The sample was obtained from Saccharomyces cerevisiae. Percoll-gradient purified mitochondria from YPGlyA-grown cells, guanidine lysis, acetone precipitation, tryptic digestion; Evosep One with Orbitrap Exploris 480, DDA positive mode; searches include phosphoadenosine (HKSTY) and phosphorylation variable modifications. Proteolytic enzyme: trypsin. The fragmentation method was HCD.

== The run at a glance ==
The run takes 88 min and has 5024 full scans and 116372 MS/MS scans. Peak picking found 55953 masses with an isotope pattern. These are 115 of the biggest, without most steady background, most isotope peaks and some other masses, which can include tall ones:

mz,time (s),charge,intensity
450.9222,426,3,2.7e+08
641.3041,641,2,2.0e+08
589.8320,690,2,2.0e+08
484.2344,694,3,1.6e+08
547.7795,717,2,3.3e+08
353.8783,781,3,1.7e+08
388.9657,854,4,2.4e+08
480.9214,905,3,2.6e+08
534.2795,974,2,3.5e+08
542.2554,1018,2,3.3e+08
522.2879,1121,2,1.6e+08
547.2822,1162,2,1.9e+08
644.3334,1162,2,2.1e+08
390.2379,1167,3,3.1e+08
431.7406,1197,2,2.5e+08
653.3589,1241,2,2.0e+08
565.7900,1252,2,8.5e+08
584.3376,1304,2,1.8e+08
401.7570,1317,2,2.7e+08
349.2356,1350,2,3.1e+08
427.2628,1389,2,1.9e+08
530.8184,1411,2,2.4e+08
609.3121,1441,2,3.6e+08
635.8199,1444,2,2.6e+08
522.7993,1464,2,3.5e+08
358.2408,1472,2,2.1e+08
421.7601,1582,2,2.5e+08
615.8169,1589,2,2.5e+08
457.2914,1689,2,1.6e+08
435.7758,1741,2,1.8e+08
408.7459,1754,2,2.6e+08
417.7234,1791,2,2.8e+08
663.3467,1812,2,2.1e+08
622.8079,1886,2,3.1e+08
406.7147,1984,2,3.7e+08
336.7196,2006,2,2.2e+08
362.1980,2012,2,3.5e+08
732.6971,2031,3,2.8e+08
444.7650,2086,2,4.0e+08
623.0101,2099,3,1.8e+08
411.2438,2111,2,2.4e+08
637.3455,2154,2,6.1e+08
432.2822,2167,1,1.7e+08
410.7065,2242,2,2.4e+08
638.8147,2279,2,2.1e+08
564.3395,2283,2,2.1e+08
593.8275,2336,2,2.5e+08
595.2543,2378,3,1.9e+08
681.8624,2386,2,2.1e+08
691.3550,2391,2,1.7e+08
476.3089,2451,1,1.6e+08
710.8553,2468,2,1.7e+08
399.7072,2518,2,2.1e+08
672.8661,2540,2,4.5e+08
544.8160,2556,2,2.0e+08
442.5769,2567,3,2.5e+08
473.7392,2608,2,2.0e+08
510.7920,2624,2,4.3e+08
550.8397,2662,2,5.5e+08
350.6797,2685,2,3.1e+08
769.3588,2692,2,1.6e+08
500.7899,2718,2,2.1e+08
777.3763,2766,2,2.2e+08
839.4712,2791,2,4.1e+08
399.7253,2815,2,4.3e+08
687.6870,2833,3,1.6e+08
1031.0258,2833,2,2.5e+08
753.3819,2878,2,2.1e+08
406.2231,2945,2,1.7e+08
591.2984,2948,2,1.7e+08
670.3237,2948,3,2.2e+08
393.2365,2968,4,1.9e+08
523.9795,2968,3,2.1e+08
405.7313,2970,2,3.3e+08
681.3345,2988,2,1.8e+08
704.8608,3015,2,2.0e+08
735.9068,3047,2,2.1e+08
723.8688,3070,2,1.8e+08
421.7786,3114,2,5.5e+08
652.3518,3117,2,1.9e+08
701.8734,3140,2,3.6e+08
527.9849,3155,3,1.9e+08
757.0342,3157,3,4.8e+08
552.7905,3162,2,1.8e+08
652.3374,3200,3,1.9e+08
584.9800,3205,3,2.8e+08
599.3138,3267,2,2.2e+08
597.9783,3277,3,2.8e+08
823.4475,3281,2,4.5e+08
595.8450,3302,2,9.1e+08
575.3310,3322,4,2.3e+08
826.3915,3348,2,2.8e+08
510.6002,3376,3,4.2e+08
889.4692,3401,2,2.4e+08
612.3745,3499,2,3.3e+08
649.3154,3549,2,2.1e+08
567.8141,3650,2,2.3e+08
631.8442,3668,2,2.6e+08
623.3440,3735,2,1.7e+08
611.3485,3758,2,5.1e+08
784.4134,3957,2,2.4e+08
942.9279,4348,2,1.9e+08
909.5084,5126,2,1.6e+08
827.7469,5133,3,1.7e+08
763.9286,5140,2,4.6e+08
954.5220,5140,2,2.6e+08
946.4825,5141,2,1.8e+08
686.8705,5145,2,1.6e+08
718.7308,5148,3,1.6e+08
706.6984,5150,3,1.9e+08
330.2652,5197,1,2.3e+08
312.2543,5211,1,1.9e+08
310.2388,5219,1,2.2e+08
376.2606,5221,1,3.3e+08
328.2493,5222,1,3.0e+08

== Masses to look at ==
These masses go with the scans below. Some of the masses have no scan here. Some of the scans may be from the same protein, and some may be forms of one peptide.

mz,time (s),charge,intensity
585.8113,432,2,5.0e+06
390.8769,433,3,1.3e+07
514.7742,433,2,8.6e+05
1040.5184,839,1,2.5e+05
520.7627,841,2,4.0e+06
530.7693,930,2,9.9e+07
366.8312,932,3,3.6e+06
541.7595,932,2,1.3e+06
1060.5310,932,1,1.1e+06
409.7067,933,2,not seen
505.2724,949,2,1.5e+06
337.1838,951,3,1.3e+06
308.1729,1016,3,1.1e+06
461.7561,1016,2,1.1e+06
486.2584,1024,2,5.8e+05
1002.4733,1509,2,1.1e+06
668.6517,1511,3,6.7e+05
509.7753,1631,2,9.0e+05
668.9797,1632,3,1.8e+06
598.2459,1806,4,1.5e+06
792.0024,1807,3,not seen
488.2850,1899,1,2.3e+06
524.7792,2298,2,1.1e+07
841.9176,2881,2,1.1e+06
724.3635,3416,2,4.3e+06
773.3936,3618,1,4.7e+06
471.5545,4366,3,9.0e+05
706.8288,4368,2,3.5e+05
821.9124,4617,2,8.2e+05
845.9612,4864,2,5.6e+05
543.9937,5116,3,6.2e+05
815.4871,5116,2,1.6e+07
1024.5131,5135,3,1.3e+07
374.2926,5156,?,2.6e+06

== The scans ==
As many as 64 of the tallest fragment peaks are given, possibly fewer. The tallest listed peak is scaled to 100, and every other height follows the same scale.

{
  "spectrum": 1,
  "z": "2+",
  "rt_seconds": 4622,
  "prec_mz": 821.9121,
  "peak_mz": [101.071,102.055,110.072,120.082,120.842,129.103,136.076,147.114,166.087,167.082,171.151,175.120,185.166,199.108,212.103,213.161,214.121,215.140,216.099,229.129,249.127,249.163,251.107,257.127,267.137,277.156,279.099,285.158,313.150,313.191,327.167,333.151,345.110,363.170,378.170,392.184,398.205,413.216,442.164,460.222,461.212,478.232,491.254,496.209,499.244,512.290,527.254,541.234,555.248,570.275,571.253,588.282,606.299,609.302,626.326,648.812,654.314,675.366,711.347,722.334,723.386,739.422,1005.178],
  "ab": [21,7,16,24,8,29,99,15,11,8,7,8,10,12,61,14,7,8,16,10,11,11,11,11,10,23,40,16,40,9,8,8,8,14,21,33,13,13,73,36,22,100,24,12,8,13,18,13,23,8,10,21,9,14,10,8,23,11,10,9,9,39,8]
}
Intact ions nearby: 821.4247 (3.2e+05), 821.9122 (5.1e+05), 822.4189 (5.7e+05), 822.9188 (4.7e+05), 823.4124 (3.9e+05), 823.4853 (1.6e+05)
Proposed sequence: YDYLVVGVGAQPNTF (0.99)
From: External NADH-ubiquinone oxidoreductase 1, mitochondrial (NDE1, P40215)
Assignments: imm(Q) (101.07), imm(F) (120.08), imm(Y) (136.08), y1 (166.09), internal-LV-CO (185.17), internal-PN (212.10), internal-LV (213.16), internal-GVG (214.12), internal-NT (216.10), y2-H2O (249.13), internal-YL-CO (249.16), a2 (251.11), internal-GAQ (257.13), y2 (267.14), internal-YL (277.16), b2 (279.10), internal-GVGA (285.16), internal-PNT (313.15), y3-H2O (363.17), internal-DYL (392.18), b3 (442.16), y4-H2O (460.22), y4-NH3 (461.21), y4 (478.23), internal-DYLV (491.25), a4 (527.25), b4 (555.25), y5-H2O (588.28), y5 (606.30), a5 (626.33), b5 (654.31)

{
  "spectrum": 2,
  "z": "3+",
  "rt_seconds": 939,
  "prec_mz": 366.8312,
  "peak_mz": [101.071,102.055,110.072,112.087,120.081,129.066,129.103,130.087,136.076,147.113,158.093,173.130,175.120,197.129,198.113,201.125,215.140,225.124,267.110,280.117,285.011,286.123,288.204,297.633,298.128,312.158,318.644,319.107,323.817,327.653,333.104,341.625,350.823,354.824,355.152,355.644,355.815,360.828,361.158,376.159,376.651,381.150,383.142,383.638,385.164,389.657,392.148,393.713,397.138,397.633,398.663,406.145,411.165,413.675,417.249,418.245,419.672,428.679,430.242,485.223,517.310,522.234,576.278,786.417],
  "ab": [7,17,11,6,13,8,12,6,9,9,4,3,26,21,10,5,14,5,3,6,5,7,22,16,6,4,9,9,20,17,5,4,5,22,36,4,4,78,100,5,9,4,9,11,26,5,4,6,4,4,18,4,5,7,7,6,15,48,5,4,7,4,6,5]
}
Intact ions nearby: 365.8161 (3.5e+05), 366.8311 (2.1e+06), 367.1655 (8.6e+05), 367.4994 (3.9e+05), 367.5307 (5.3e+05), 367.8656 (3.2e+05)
Proposed sequence: EISDAQEIR with a calcium ion in place of two protons (+37.947 Da); the site is not settled (0.90)
From: External NADH-ubiquinone oxidoreductase 1, mitochondrial (NDE1, P40215)
Assignments: imm(Q) (101.07), a1 (102.06), imm(R-NH3) (112.09), y1-NH3 (158.09), internal-IS-CO (173.13), y1 (175.12), internal-IS (201.13), a2 (215.14), b2-H2O (225.12), y7^3 (286.12), y2 (288.20), b3-H2O (312.16), y8^3 (323.82), p-H2O^3 (360.83), p-NH3^3 (361.16), y6-H2O^2 (376.16), y6-NH3^2 (376.65), y6^2 (385.16), y3 (417.25), y7-H2O^2 (419.67), y7^2 (428.68), y8^2 (485.22)

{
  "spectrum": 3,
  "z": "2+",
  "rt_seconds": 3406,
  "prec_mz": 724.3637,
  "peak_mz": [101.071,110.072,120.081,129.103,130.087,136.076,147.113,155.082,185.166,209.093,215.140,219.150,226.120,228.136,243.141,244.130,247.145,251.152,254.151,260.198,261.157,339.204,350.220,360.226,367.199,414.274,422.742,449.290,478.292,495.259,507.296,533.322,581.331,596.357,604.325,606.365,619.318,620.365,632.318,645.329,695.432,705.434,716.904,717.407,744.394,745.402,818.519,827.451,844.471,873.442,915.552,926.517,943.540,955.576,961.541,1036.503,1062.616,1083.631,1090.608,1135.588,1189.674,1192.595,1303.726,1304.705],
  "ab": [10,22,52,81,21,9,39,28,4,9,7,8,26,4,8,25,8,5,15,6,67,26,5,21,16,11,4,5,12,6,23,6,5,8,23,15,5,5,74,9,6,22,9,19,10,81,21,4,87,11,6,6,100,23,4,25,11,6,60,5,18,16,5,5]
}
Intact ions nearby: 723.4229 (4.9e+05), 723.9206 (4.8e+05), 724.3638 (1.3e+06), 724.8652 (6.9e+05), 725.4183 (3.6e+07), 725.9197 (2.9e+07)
Proposed sequence: GTPGVYEYSSFLK (0.99)
From: External NADH-ubiquinone oxidoreductase 1, mitochondrial (NDE1, P40215)
Assignments: imm(F) (120.08), y1-H2O (129.10), y1-NH3 (130.09), imm(Y) (136.08), y1 (147.11), a3 (228.14), y2 (260.20), y5 (581.33), y11^2 (645.33), y6 (744.39), y7 (873.44), y8 (1036.50), y10 (1192.60)

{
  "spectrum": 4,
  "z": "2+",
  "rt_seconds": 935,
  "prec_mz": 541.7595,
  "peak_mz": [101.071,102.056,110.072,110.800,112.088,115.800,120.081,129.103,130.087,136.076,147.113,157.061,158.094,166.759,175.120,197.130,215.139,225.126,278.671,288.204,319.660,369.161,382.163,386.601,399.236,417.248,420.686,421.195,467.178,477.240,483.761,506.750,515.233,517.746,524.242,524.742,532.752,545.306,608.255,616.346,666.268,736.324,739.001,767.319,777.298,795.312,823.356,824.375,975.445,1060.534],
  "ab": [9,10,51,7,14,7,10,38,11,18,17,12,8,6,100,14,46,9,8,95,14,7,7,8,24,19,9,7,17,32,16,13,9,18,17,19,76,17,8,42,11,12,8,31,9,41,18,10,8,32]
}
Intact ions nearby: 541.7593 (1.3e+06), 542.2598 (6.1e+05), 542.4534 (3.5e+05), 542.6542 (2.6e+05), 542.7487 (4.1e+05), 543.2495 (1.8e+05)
Compared with scan 2, the neutral mass is about 15.97 Da lighter. Shared peaks include scan 2's y1, y2 and y3.
Proposed sequence: EISDAQEIR + a sodium ion in place of a proton (+21.982 Da) (site open) (0.90)
From: External NADH-ubiquinone oxidoreductase 1, mitochondrial (NDE1, P40215)
Assignments: imm(Q) (101.07), imm(E) (102.06), imm(R-NH3) (112.09), y1-NH3 (158.09), y1 (175.12), y2 (288.20), y3-H2O (399.24), y3 (417.25), b4 (467.18), p-H2O^2 (532.75), y4 (545.31), y5 (616.35), b6 (666.27), a7 (767.32), b7-H2O (777.30), b7 (795.31)

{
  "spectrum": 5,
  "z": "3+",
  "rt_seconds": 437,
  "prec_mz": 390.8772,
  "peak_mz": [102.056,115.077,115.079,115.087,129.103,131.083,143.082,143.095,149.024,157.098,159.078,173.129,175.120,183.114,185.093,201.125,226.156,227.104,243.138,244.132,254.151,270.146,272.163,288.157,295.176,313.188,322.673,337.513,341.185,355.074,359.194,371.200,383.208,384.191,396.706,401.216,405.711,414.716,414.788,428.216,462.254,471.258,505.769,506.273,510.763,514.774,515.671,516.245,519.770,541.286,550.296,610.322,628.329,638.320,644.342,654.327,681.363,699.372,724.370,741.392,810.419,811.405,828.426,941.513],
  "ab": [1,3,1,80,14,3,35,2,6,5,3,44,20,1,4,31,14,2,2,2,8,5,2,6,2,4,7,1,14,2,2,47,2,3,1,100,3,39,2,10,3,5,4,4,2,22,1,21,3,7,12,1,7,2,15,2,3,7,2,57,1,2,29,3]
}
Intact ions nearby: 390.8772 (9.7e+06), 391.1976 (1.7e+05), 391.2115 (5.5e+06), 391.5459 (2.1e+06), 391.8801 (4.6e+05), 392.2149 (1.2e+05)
Proposed sequence: AASLSPKDPER (0.99)
From: External NADH-ubiquinone oxidoreductase 1, mitochondrial (NDE1, P40215)
Assignments: imm(E) (102.06), a2 (115.09), internal-AS-CO (131.08), b2 (143.08), internal-SP-CO (157.10), internal-AS (159.08), internal-SL-CO (173.13), y1 (175.12), internal-SL-H2O (183.11), internal-SP (185.09), internal-SL (201.13), internal-PK (226.16), internal-PE (227.10), internal-KD (244.13), internal-ASL-H2O (254.15), internal-SLS-H2O (270.15), internal-ASL (272.16), internal-SLS (288.16), internal-SPK-H2O (295.18), internal-SPK (313.19), y5^2 (322.67), internal-PKD (341.19), internal-ASLS (359.19), y6^2 (371.20), y3-H2O (383.21), y3-NH3 (384.19), y3 (401.22), y7-H2O^2 (405.71), y7^2 (414.72), internal-SPKD (428.22), y8-H2O^2 (462.25), y8^2 (471.26), y9-H2O^2 (505.77), y9-H2O^2 isotope (506.27), y9^2 (514.77), y4 (516.25), y10-H2O^2 (541.29), y10^2 (550.30), y5 (644.34), y6-NH3 (724.37), y6 (741.39), y7-H2O (810.42), y7-NH3 (811.41), y7 (828.43), y8 (941.51)

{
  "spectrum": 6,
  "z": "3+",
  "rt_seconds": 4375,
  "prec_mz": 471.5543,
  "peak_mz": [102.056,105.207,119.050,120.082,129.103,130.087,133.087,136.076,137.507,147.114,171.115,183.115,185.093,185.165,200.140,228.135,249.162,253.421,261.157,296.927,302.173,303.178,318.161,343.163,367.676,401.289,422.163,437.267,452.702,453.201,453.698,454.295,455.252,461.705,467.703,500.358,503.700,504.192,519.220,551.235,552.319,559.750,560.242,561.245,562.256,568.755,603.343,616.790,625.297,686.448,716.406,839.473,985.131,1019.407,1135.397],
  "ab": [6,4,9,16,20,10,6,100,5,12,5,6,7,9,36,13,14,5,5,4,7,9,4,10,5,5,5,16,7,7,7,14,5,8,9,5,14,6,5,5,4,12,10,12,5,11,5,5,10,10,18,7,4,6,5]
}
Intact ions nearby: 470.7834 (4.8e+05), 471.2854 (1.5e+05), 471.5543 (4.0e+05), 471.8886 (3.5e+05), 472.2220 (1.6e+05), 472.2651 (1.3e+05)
Proposed sequence: YLVDYAQDLFK plus a calcium ion in place of two protons (+37.947 Da), site not determined (0.90)
From: External NADH-ubiquinone oxidoreductase 1, mitochondrial (NDE1, P40215)
Assignments: imm(F) (120.08), y1-H2O (129.10), y1-NH3 (130.09), imm(Y) (136.08), y1 (147.11), a2 (249.16), y7-H2O^2 (452.70), y7-H2O^2 isotope (453.20), y7^2 (461.71), y8^2 (519.22), y9-H2O^2 (559.75), y4 (560.24), y9^2 (568.76), y10^2 (625.30)

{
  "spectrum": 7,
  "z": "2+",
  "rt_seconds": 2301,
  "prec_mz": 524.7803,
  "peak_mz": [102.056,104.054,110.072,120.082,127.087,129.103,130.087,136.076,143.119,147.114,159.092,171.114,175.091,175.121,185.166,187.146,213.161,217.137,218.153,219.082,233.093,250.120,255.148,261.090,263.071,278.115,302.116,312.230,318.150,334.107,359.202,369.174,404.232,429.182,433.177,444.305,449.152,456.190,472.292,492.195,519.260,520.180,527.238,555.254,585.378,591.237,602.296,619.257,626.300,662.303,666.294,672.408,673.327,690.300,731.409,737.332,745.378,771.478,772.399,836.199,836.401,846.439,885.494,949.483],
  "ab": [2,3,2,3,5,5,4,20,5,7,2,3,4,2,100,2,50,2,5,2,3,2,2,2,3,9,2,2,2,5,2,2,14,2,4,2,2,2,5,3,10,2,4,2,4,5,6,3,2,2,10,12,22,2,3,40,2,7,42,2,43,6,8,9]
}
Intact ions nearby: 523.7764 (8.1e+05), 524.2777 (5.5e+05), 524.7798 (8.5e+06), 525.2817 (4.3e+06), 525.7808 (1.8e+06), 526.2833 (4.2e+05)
Proposed sequence: VLVAM(ox)DWAK (0.99)
From: External NADH-ubiquinone oxidoreductase 1, mitochondrial (NDE1, P40215)
Assignments: imm(M) (104.05), y1-H2O (129.10), y1-NH3 (130.09), internal-VA-CO (143.12), y1 (147.11), imm(W) (159.09), internal-VA (171.11), a2 (185.17), b2 (213.16), y2 (218.15), internal-AM(ox) (219.08), internal-M(ox)D (263.07), internal-DW (302.12), b3 (312.23), internal-VAM(ox) (318.15), internal-AM(ox)D (334.11), y6^2 (369.17), y3 (404.23), internal-VAM(ox)D (433.18), internal-M(ox)DW (449.15), y4 (519.26), y5-CH4SO (602.30), y5 (666.29), y6 (737.33), y7-CH4SO (772.40), y7 (836.40), y8 (949.48)
Probable second peptide in the scan: YNVSIISPR/2 at m/z 524.80, with y1 (175.12), b2 (278.12), y4 (472.29), y5 (585.38), y6 (672.41), y7 (771.48)

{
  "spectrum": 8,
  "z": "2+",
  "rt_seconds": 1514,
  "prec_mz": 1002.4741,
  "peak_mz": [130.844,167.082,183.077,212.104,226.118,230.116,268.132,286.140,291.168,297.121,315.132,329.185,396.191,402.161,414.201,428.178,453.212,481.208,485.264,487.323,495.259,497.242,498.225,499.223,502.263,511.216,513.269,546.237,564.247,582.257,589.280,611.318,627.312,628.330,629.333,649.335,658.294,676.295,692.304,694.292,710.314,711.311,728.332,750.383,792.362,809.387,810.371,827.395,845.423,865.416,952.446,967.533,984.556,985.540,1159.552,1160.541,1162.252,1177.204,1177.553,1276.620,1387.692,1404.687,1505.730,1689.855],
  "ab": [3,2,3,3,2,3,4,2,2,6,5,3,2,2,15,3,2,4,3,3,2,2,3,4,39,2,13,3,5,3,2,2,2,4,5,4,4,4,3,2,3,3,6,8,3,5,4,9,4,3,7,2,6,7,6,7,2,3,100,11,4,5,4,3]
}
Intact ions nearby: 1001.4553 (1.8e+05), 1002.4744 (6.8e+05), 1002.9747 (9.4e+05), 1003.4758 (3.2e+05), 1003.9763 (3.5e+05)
Proposed sequence: EANPSTQVPQSDTFPNGSK (0.99)
From: External NADH-ubiquinone oxidoreductase 1, mitochondrial (NDE1, P40215)
Assignments: b2-H2O (183.08), internal-NP (212.10), internal-PQ (226.12), internal-TQ (230.12), internal-PST-H2O (268.13), internal-PST (286.14), y3 (291.17), b3-H2O (297.12), b3 (315.13), internal-TQV (329.19), internal-PSTQ (414.20), internal-PQSD (428.18), b5-H2O (481.21), b5 (499.22), y5 (502.26), internal-PSTQV (513.27), b6-H2O (582.26), y11^2 (589.28), y6 (649.34), internal-PQSDTF (676.30), b7-H2O (710.31), b7-NH3 (711.31), b7 (728.33), y7 (750.38), b8-H2O (809.39), b8-NH3 (810.37), b8 (827.40), y16^2 (845.42), y8 (865.42), y9 (952.45), y11-H2O (1159.55), y11-NH3 (1160.54), y11 (1177.55), y12 (1276.62), y13 (1404.69), y14 (1505.73)

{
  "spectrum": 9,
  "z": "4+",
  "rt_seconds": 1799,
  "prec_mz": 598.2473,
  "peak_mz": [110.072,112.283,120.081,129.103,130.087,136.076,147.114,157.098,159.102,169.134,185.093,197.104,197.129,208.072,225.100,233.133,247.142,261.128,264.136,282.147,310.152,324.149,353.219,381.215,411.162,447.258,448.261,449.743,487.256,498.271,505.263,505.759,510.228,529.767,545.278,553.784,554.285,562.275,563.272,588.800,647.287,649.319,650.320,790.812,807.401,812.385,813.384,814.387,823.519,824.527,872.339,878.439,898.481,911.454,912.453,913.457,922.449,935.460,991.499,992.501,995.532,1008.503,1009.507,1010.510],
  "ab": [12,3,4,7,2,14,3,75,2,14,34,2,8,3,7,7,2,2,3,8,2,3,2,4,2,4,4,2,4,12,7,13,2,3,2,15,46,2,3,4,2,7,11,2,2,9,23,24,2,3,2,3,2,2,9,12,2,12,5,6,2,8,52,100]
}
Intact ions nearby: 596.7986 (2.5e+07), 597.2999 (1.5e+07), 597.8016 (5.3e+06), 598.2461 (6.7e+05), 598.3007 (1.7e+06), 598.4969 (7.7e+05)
Proposed sequence: SHGEVHYYEAEAYDVDPENK with a calcium ion in place of two protons (+37.947 Da) (unlocalised) (0.40)
From: External NADH-ubiquinone oxidoreductase 1, mitochondrial (NDE1, P40215), if the peptide is right
Assignments: imm(H) (110.07), y1-H2O (129.10), y1-NH3 (130.09), imm(Y) (136.08), y1 (147.11), a2 (197.10), b2 (225.10), b6^2 (324.15), b4 (411.16), y4 (487.26), b5 (510.23), b6 (647.29), y13^2 (790.81), y14^2 (872.34)

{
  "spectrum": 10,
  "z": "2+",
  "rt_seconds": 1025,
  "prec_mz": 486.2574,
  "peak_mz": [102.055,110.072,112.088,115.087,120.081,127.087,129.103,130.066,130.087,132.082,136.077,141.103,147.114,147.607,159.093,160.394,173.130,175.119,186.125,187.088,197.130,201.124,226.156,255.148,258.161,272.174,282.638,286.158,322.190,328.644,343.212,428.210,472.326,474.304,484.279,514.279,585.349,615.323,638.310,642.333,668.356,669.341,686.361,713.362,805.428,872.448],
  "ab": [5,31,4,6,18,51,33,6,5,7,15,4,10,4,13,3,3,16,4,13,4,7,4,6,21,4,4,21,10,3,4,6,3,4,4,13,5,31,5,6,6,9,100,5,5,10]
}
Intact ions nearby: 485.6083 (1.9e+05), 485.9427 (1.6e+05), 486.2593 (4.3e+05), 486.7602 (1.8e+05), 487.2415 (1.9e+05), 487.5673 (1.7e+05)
Proposed sequence: VWATGNAPR (0.99)
From: External NADH-ubiquinone oxidoreductase 1, mitochondrial (NDE1, P40215)
Assignments: imm(R-NH3) (112.09), imm(W) (159.09), y1 (175.12), y2-NH3 (255.15), a2 (258.16), y2 (272.17), b2 (286.16), y3 (343.21), y8-NH3^2 (428.21), y5 (514.28), y6 (615.32), y7-H2O (668.36), y7-NH3 (669.34), y7 (686.36), y8 (872.45)

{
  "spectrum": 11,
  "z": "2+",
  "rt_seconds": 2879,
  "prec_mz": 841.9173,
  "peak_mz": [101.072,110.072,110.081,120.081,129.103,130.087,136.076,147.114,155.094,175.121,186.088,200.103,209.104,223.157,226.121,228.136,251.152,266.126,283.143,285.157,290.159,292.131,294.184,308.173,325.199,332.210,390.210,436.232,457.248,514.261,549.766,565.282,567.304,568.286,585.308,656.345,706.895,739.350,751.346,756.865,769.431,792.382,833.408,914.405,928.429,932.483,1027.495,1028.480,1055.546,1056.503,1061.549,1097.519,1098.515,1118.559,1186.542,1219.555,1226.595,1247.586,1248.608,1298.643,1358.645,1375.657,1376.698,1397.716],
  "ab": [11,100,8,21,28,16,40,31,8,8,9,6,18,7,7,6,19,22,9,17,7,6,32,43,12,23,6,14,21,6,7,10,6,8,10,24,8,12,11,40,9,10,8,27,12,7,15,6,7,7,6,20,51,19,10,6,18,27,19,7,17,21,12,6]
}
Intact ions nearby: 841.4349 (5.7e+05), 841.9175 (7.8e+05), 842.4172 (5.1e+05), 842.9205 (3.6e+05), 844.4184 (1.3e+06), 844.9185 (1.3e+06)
Proposed sequence: VAHQEGEYLAQYFK (0.99)
From: External NADH-ubiquinone oxidoreductase 1, mitochondrial (NDE1, P40215)
Assignments: imm(Q) (101.07), imm(H) (110.07), imm(F) (120.08), y1-H2O (129.10), y1-NH3 (130.09), imm(Y) (136.08), y1 (147.11), internal-AQ (200.10), internal-AH (209.10), internal-HQ (266.13), b3-H2O (290.16), internal-QY (292.13), y2 (294.18), b3 (308.17), b4 (436.23), y3 (457.25), b10^2 (549.77), b5 (565.28), y4-NH3 (568.29), y4 (585.31), y5 (656.35), b7 (751.35), y12^2 (756.87), y6 (769.43), y13^2 (792.38), p-NH3^2 (833.41), b8 (914.41), y7 (932.48), b9 (1027.50), y8 (1061.55), b10 (1098.52), y9 (1118.56), b11 (1226.60), y10 (1247.59), y11-NH3 (1358.65), y11 (1375.66)

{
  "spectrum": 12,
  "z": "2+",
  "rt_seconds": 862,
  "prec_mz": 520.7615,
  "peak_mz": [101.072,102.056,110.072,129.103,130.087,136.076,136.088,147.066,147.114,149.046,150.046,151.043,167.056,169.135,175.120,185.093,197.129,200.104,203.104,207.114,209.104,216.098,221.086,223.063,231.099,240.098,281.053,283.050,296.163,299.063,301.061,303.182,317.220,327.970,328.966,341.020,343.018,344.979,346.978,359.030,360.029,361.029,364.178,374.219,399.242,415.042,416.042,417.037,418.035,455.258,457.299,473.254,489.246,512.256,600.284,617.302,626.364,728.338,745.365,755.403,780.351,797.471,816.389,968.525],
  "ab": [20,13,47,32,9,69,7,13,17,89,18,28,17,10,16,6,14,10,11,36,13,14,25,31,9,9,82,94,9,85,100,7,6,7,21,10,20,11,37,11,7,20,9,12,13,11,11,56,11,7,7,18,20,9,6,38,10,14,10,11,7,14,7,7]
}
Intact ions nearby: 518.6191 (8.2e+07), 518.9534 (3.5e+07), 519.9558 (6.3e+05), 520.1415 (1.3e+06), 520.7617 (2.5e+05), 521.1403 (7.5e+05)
Proposed sequence: (pyro)-QIAQQDAQR (0.90)
From: Prohibitin-2 (PHB2, P50085)
Assignments: imm(Q) (101.07), y1 (175.12), a2 (197.13), b2-H2O (207.11), b3 (296.16), y2 (303.18), y6-H2O^2 (364.18), y3 (374.22), y4 (489.25), p-NH3^2 (512.26), y5-NH3 (600.28), y5 (617.30), y6-NH3 (728.34), y6 (745.37)

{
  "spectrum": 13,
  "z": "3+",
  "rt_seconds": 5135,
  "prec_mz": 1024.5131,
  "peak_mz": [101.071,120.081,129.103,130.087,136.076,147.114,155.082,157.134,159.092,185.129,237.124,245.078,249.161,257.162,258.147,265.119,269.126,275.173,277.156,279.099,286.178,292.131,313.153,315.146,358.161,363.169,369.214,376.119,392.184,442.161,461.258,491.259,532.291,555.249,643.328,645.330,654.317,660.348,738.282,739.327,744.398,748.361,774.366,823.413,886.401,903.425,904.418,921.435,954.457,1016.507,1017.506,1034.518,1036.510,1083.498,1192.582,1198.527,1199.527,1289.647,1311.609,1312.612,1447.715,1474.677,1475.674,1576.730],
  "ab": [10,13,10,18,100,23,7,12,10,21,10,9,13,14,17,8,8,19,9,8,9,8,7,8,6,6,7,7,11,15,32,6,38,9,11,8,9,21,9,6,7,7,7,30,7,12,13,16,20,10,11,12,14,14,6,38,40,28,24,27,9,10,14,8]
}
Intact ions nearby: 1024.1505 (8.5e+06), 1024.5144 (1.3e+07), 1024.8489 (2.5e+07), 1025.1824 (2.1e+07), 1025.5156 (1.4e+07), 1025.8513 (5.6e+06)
Against scan 1, the neutral mass is about 1428.71 Da heavier. The peaks in common include scan 1's b2, b3, b4 and b5.
Proposed sequence: YDYLVVGVGAQPNTFGTPGVYEYSSFLK (0.90)
From: External NADH-ubiquinone oxidoreductase 1, mitochondrial (NDE1, P40215)
Assignments: imm(Q) (101.07), imm(F) (120.08), y1-H2O (129.10), y1-NH3 (130.09), imm(Y) (136.08), y1 (147.11), b2 (279.10), internal-PNT (313.15), internal-NTF (363.17), internal-DYL (392.18), b3 (442.16), b4 (555.25), y11^2 (645.33), b5 (654.32), y6 (744.40), y8 (1036.51), y10 (1192.58), y11 (1289.65), y13 (1447.72)

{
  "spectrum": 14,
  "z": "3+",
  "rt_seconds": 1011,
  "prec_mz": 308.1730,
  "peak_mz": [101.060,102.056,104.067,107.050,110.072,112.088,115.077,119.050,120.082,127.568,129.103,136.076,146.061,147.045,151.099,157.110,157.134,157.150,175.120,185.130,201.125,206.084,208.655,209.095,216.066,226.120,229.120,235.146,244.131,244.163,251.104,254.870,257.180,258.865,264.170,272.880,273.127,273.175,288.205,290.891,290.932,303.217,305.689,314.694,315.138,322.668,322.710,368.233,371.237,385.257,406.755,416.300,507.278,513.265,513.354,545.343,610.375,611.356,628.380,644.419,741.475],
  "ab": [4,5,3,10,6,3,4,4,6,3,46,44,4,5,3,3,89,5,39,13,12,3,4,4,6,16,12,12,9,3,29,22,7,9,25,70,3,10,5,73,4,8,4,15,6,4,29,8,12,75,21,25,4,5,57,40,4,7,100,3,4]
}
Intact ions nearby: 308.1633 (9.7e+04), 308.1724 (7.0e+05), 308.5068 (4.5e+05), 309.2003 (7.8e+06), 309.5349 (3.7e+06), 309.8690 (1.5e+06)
Proposed sequence: DYVELKR (0.99)
From: Prohibitin-2 (PHB2, P50085)
Assignments: imm(E) (102.06), imm(R-NH3) (112.09), imm(Y) (136.08), y1-H2O (157.11), y1 (175.12), y3^2 (208.66), a2 (251.10), y4-H2O^2 (264.17), y4^2 (273.18), y2 (303.22), y5^2 (322.71), y3 (416.30), y4 (545.34), y5 (644.42)

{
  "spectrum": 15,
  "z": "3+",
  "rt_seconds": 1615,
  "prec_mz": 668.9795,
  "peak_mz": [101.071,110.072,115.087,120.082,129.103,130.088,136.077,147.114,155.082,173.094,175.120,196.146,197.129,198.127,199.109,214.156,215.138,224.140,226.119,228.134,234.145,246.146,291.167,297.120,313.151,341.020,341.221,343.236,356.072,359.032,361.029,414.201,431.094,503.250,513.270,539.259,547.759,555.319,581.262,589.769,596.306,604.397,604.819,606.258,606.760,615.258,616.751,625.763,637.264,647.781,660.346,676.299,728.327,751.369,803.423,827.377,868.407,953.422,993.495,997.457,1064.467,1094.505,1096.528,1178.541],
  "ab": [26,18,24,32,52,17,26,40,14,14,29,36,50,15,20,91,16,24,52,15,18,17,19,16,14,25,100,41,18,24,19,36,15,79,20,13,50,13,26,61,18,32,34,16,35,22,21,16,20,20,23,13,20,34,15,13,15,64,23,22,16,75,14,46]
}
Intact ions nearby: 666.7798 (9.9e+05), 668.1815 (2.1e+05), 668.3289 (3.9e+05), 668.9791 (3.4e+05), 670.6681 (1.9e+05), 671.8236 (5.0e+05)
Relative to scan 8, this peptide measures about 0.98 Da heavier. The peaks in common include scan 8's b7, b8 and y3. Moved by the same mass, divided by the ion's charge: scan 8's y5 to 503.25, y7 to 751.37, y9 to 953.42, y11 to 1178.54, y11^2 to 589.77.
Proposed sequence: EANPSTQVPQSDTFPN(deam)GSK (0.90)
From: External NADH-ubiquinone oxidoreductase 1, mitochondrial (NDE1, P40215)
Assignments: imm(Q) (101.07), imm(F) (120.08), y1-H2O (129.10), y1-NH3 (130.09), y1 (147.11), a2 (173.09), y2 (234.15), y3 (291.17), b3-H2O (297.12), internal-PQS (313.15), internal-PSTQ (414.20), y5 (503.25), internal-PSTQV (513.27), y11-NH3^2 (581.26), y11^2 (589.77), internal-PQSDTF (676.30), b7 (728.33), y7 (751.37), b8 (827.38), y9 (953.42), y10-NH3 (1064.47), y11 (1178.54)

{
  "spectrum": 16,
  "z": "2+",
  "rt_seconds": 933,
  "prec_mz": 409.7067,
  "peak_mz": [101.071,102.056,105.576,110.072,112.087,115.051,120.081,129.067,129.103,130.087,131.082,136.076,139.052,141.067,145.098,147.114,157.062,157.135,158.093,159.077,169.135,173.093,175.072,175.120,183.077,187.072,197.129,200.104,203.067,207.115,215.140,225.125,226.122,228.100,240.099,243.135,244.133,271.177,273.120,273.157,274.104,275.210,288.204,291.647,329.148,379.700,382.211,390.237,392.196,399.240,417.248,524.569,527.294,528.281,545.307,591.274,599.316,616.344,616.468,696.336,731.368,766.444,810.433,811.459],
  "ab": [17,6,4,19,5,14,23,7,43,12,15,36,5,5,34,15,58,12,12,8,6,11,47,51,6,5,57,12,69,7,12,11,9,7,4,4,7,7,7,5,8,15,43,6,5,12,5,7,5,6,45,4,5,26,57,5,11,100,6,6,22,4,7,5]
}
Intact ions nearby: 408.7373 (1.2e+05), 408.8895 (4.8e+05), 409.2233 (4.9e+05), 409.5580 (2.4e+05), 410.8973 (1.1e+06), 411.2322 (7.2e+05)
Compared with scan 4, this peptide measures about 264.11 Da lighter. Recurring here: scan 4's y1, y2, y3, y4 and y5. Shifted by that mass: scan 4's b4 to 203.07 (b2 here).
Proposed sequence: SDAQEIR (0.99)
From: External NADH-ubiquinone oxidoreductase 1, mitochondrial (NDE1, P40215)
Assignments: imm(Q) (101.07), imm(E) (102.06), imm(R-NH3) (112.09), y1-NH3 (158.09), internal-DA-CO (159.08), a2 (175.07), y1 (175.12), internal-DA (187.07), internal-AQ (200.10), b2 (203.07), internal-EI-CO (215.14), internal-EI-H2O (225.13), internal-EI (243.14), y2-NH3 (271.18), y4^2 (273.16), b3 (274.10), y2 (288.20), internal-AQE (329.15), y3-H2O (399.24), y3 (417.25), y4-H2O (527.29), y4-NH3 (528.28), y4 (545.31), y5-NH3 (599.32), y5 (616.34), y6 (731.37)

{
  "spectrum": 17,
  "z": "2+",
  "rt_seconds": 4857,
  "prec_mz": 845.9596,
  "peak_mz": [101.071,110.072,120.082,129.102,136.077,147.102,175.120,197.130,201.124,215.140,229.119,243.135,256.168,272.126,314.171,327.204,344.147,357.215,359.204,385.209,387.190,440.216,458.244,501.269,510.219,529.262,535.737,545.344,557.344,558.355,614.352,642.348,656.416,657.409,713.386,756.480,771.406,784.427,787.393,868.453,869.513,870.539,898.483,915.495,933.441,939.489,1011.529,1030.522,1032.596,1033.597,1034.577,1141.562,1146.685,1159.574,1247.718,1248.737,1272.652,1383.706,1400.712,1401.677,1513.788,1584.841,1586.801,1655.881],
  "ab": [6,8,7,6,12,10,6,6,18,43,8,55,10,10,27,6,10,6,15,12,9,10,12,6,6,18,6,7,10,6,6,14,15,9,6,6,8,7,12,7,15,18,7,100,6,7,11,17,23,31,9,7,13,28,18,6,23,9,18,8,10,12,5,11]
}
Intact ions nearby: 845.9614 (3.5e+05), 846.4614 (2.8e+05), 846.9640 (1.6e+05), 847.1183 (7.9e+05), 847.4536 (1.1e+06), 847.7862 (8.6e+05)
Proposed sequence: N(deam)LDTTLYNVVVVSPR (0.90)
From: External NADH-ubiquinone oxidoreductase 1, mitochondrial (NDE1, P40215)
Assignments: imm(Y) (136.08), y1 (175.12), a2 (201.12), b2 (229.12), b3 (344.15), y3 (359.20), y5 (557.34), y6 (656.42), y8 (869.51), y9 (1032.60)

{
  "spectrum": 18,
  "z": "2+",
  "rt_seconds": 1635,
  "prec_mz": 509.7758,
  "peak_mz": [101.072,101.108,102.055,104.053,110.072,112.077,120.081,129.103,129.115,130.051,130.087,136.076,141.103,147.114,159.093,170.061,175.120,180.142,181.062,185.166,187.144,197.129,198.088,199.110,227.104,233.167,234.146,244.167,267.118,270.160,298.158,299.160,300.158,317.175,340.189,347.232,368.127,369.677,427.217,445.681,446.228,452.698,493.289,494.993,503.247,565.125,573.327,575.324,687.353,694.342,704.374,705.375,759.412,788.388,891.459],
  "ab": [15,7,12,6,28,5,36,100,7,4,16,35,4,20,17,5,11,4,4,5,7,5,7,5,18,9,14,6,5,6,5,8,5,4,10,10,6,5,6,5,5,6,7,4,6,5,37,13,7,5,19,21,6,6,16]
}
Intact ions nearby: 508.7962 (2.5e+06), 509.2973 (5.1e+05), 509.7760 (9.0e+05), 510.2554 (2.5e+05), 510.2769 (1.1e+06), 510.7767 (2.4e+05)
Proposed sequence: KWMPELSK (0.99)
From: External NADH-ubiquinone oxidoreductase 1, mitochondrial (NDE1, P40215)
Assignments: a1 (101.11), imm(E) (102.06), imm(M) (104.05), y1-H2O (129.10), y1-NH3 (130.09), y1 (147.11), imm(W) (159.09), y2 (234.15), b2-NH3 (298.16), internal-PEL (340.19), y3 (347.23), b3 (446.23), y5 (573.33), y6-NH3 (687.35), y6 (704.37)

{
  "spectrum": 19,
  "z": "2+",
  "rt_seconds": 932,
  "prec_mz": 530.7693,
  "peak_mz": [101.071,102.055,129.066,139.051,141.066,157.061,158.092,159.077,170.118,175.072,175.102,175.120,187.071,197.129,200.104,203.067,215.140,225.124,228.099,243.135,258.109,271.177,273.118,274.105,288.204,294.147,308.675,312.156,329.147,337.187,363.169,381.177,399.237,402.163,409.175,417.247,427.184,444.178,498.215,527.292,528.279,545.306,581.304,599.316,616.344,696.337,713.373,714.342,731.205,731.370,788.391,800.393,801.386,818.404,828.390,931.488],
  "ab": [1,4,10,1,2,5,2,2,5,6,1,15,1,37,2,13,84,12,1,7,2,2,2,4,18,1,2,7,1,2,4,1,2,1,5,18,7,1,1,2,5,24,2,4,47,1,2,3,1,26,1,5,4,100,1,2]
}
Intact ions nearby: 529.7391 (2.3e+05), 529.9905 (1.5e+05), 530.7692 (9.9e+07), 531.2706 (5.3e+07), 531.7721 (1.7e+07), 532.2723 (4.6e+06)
Against scan 4, this peptide measures about 21.98 Da lighter. The peaks in common include scan 4's y1, y2, y3, y4 and y5.
Proposed sequence: EISDAQEIR (0.99)
From: External NADH-ubiquinone oxidoreductase 1, mitochondrial (NDE1, P40215)
Assignments: imm(Q) (101.07), a1 (102.06), y1-NH3 (158.09), internal-DA-CO (159.08), internal-SD-CO (175.07), y1 (175.12), internal-DA (187.07), internal-AQ (200.10), internal-SD (203.07), a2 (215.14), b2-H2O (225.12), b2 (243.14), internal-QE (258.11), y2-NH3 (271.18), internal-SDA (274.11), y2 (288.20), y5^2 (308.68), b3-H2O (312.16), internal-AQE (329.15), y3-H2O (399.24), internal-SDAQ (402.16), y3 (417.25), b4-H2O (427.18), y4-H2O (527.29), y4-NH3 (528.28), y4 (545.31), y5-NH3 (599.32), y5 (616.34), y6-NH3 (714.34), y6 (731.37), y7-H2O (800.39), y7 (818.40), y8 (931.49)

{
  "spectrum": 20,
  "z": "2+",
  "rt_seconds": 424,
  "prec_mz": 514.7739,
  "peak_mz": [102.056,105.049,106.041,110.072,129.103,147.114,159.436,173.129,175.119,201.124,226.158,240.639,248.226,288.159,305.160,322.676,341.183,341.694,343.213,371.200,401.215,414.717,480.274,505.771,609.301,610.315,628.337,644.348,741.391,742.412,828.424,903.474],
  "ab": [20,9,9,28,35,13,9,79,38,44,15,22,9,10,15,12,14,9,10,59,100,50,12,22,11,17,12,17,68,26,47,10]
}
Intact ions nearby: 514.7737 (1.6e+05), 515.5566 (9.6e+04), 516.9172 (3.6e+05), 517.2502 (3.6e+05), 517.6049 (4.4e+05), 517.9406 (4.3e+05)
Compared with scan 5, this peptide measures about 142.08 Da lighter. The two peak together, so the shorter may have broken off the longer in the ion source. The peaks in common include scan 5's y1, y3, y5, y5^2, y6, y6^2, y7 and y7^2.
Proposed sequence: SLSPKDPER (0.99)
From: External NADH-ubiquinone oxidoreductase 1, mitochondrial (NDE1, P40215)
Assignments: imm(E) (102.06), a2 (173.13), y1 (175.12), b2 (201.12), internal-PK (226.16), b3 (288.16), y5^2 (322.68), internal-PKD (341.18), y6^2 (371.20), y3 (401.22), y7^2 (414.72), p-H2O^2 (505.77), b6-H2O (610.32), b6 (628.34), y5 (644.35), y6 (741.39), y7 (828.42)

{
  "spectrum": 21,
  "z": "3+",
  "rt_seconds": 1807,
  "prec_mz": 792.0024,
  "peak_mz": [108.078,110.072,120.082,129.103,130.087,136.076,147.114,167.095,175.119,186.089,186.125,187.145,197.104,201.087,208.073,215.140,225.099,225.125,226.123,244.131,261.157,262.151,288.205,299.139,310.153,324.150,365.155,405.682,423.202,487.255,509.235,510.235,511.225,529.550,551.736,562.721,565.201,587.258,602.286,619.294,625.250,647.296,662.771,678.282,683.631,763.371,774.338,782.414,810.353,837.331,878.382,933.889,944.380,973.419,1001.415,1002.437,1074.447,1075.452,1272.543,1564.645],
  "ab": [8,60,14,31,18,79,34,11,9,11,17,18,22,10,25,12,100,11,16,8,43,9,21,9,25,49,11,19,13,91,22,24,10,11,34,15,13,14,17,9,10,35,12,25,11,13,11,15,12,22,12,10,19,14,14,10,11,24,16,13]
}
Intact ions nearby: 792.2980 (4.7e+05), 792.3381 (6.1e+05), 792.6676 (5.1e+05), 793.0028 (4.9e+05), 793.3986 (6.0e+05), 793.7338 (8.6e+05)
Proposed sequence: SHGEVHYYEAEAYDVDPENK with a sodium ion in place of a proton (+21.982 Da); the site is not settled (0.90)
From: External NADH-ubiquinone oxidoreductase 1, mitochondrial (NDE1, P40215)
Assignments: imm(H) (110.07), y1-H2O (129.10), y1-NH3 (130.09), imm(Y) (136.08), y1 (147.11), a2 (197.10), internal-EA (201.09), b2 (225.10), y4^2 (244.13), y2 (261.16), b6^2 (324.15), b7^2 (405.68), internal-HGEV (423.20), y4 (487.26), b5 (510.24), b9^2 (551.74), b10^2 (587.26), y5 (602.29), a6 (619.29), b6 (647.30), b11^2 (662.77), b7 (810.35), b14^2 (837.33), b16^2 (944.38), b8 (973.42), y18^2 (1075.45), y11 (1272.54), y13 (1564.65)

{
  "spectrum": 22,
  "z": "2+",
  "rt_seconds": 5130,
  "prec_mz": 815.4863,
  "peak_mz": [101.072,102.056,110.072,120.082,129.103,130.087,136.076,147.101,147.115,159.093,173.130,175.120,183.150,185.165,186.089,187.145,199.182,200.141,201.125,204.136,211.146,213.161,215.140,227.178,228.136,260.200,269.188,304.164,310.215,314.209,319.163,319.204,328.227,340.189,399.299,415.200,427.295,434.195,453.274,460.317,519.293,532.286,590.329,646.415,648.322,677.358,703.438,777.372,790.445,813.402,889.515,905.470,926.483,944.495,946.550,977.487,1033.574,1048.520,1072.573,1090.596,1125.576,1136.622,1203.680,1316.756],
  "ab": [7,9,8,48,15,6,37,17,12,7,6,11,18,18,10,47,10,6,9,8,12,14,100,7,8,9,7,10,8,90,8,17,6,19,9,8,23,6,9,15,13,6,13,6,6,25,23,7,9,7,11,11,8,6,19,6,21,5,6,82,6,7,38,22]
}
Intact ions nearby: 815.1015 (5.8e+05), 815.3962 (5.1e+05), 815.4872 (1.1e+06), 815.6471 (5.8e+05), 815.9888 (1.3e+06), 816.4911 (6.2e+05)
Proposed sequence: TLVILGSGWGSVSLLK (0.99)
From: External NADH-ubiquinone oxidoreductase 1, mitochondrial (NDE1, P40215)
Assignments: y1-H2O (129.10), y1-NH3 (130.09), y1 (147.12), imm(W) (159.09), internal-SL-CO (173.13), internal-LV-CO (185.17), a2 (187.15), internal-IL-CO (199.18), internal-SL (201.13), internal-LV (213.16), b2 (215.14), internal-IL (227.18), y2 (260.20), b3 (314.21), a4 (399.30), b4 (427.30), y4 (460.32), y6 (646.42), y7 (703.44), y8 (889.52), y9 (946.55), y10 (1033.57), y11-H2O (1072.57), y11 (1090.60), y12 (1203.68), y13 (1316.76)

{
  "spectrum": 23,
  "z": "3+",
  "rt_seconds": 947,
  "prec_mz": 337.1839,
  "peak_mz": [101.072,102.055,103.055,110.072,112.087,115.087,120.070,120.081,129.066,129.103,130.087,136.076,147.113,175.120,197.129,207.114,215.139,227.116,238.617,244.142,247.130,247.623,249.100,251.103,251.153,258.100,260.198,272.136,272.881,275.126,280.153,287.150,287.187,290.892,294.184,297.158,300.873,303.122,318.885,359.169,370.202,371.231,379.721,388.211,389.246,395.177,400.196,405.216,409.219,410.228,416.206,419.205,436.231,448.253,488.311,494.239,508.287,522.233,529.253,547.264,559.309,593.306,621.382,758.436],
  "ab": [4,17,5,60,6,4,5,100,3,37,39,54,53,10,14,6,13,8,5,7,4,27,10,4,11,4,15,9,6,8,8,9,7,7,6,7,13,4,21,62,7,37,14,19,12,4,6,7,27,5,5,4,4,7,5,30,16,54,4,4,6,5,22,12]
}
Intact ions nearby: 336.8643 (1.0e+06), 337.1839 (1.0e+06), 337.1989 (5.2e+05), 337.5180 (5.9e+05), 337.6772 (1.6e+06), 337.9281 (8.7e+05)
Proposed sequence: SRDYVELK (0.99)
From: Prohibitin-2 (PHB2, P50085)
Assignments: imm(E) (102.06), imm(R-NH3) (112.09), y1-H2O (129.10), y1-NH3 (130.09), imm(Y) (136.08), y1 (147.11), b2-NH3 (227.12), b2 (244.14), y2 (260.20), b3 (359.17), y3-H2O (371.23), y3 (389.25), y4 (488.31), a4 (494.24), b4 (522.23)
Probable second peptide in the scan: IHHLVSFR/3 at m/z 336.86, with y1 (175.12), b2 (251.15), b3 (388.21), y3 (409.22), y4 (508.29), y6 (758.44)

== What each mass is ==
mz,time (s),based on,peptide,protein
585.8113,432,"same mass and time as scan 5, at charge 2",AASLSPKDPER,NDE1
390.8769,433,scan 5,AASLSPKDPER,NDE1
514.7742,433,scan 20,SLSPKDPER,NDE1
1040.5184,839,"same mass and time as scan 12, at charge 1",(pyro)-QIAQQDAQR,PHB2
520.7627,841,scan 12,(pyro)-QIAQQDAQR,PHB2
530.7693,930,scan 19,EISDAQEIR,NDE1
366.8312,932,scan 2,EISDAQEIR with a calcium ion in place of two protons (+37.947 Da); the site is not settled,NDE1
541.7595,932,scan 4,EISDAQEIR with a sodium ion in place of a proton (+21.982 Da) (unlocalised),NDE1
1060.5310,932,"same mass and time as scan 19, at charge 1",EISDAQEIR,NDE1
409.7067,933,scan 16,SDAQEIR,NDE1
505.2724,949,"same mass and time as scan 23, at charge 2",SRDYVELK,PHB2
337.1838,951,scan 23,SRDYVELK,PHB2
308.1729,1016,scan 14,DYVELKR,PHB2
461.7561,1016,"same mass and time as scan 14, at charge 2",DYVELKR,PHB2
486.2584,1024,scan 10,VWATGNAPR,NDE1
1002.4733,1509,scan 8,EANPSTQVPQSDTFPNGSK,NDE1
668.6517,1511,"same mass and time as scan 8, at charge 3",EANPSTQVPQSDTFPNGSK,NDE1
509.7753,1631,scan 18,KWMPELSK,NDE1
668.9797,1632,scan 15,EANPSTQVPQSDTFPN(deam)GSK,NDE1
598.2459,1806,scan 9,SHGEVHYYEAEAYDVDPENK with a calcium ion in place of two protons (+37.947 Da) (unlocalised) (only a guess),"NDE1, if the peptide is right"
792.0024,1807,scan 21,SHGEVHYYEAEAYDVDPENK + a sodium ion in place of a proton (+21.982 Da) (site open),NDE1
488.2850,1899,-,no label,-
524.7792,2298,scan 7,VLVAM(ox)DWAK,NDE1
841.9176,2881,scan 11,VAHQEGEYLAQYFK,NDE1
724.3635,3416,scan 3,GTPGVYEYSSFLK,NDE1
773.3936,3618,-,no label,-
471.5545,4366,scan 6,YLVDYAQDLFK + a calcium ion in place of two protons (+37.947 Da) (site open),NDE1
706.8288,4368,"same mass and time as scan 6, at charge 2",YLVDYAQDLFK with a calcium ion in place of two protons (+37.947 Da) (unlocalised),NDE1
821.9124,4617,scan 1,YDYLVVGVGAQPNTF,NDE1
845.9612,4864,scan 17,N(deam)LDTTLYNVVVVSPR,NDE1
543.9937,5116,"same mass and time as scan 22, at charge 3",TLVILGSGWGSVSLLK,NDE1
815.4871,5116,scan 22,TLVILGSGWGSVSLLK,NDE1
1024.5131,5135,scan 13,YDYLVVGVGAQPNTFGTPGVYEYSSFLK,NDE1
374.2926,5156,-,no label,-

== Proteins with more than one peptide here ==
- Scans 1, 2, 3, 4, 5, 6, 7, 8, 10, 11, 13, 15, 16, 17, 18, 19, 20, 21 and 22: 16 peptides of External NADH-ubiquinone oxidoreductase 1, mitochondrial (NDE1, P40215). These scans cover residues 93-111, 114-144, 177-196, 215-251, 261-271, 303-310, 330-340, 378-386, 438-451 and 542-550 of its 560 residues. Scan 9 may belong here too.
- Scans 12, 14 and 23: 3 peptides of Prohibitin-2 (PHB2, P50085). These scans cover residues 218-226 and 262-270 of its 310 residues.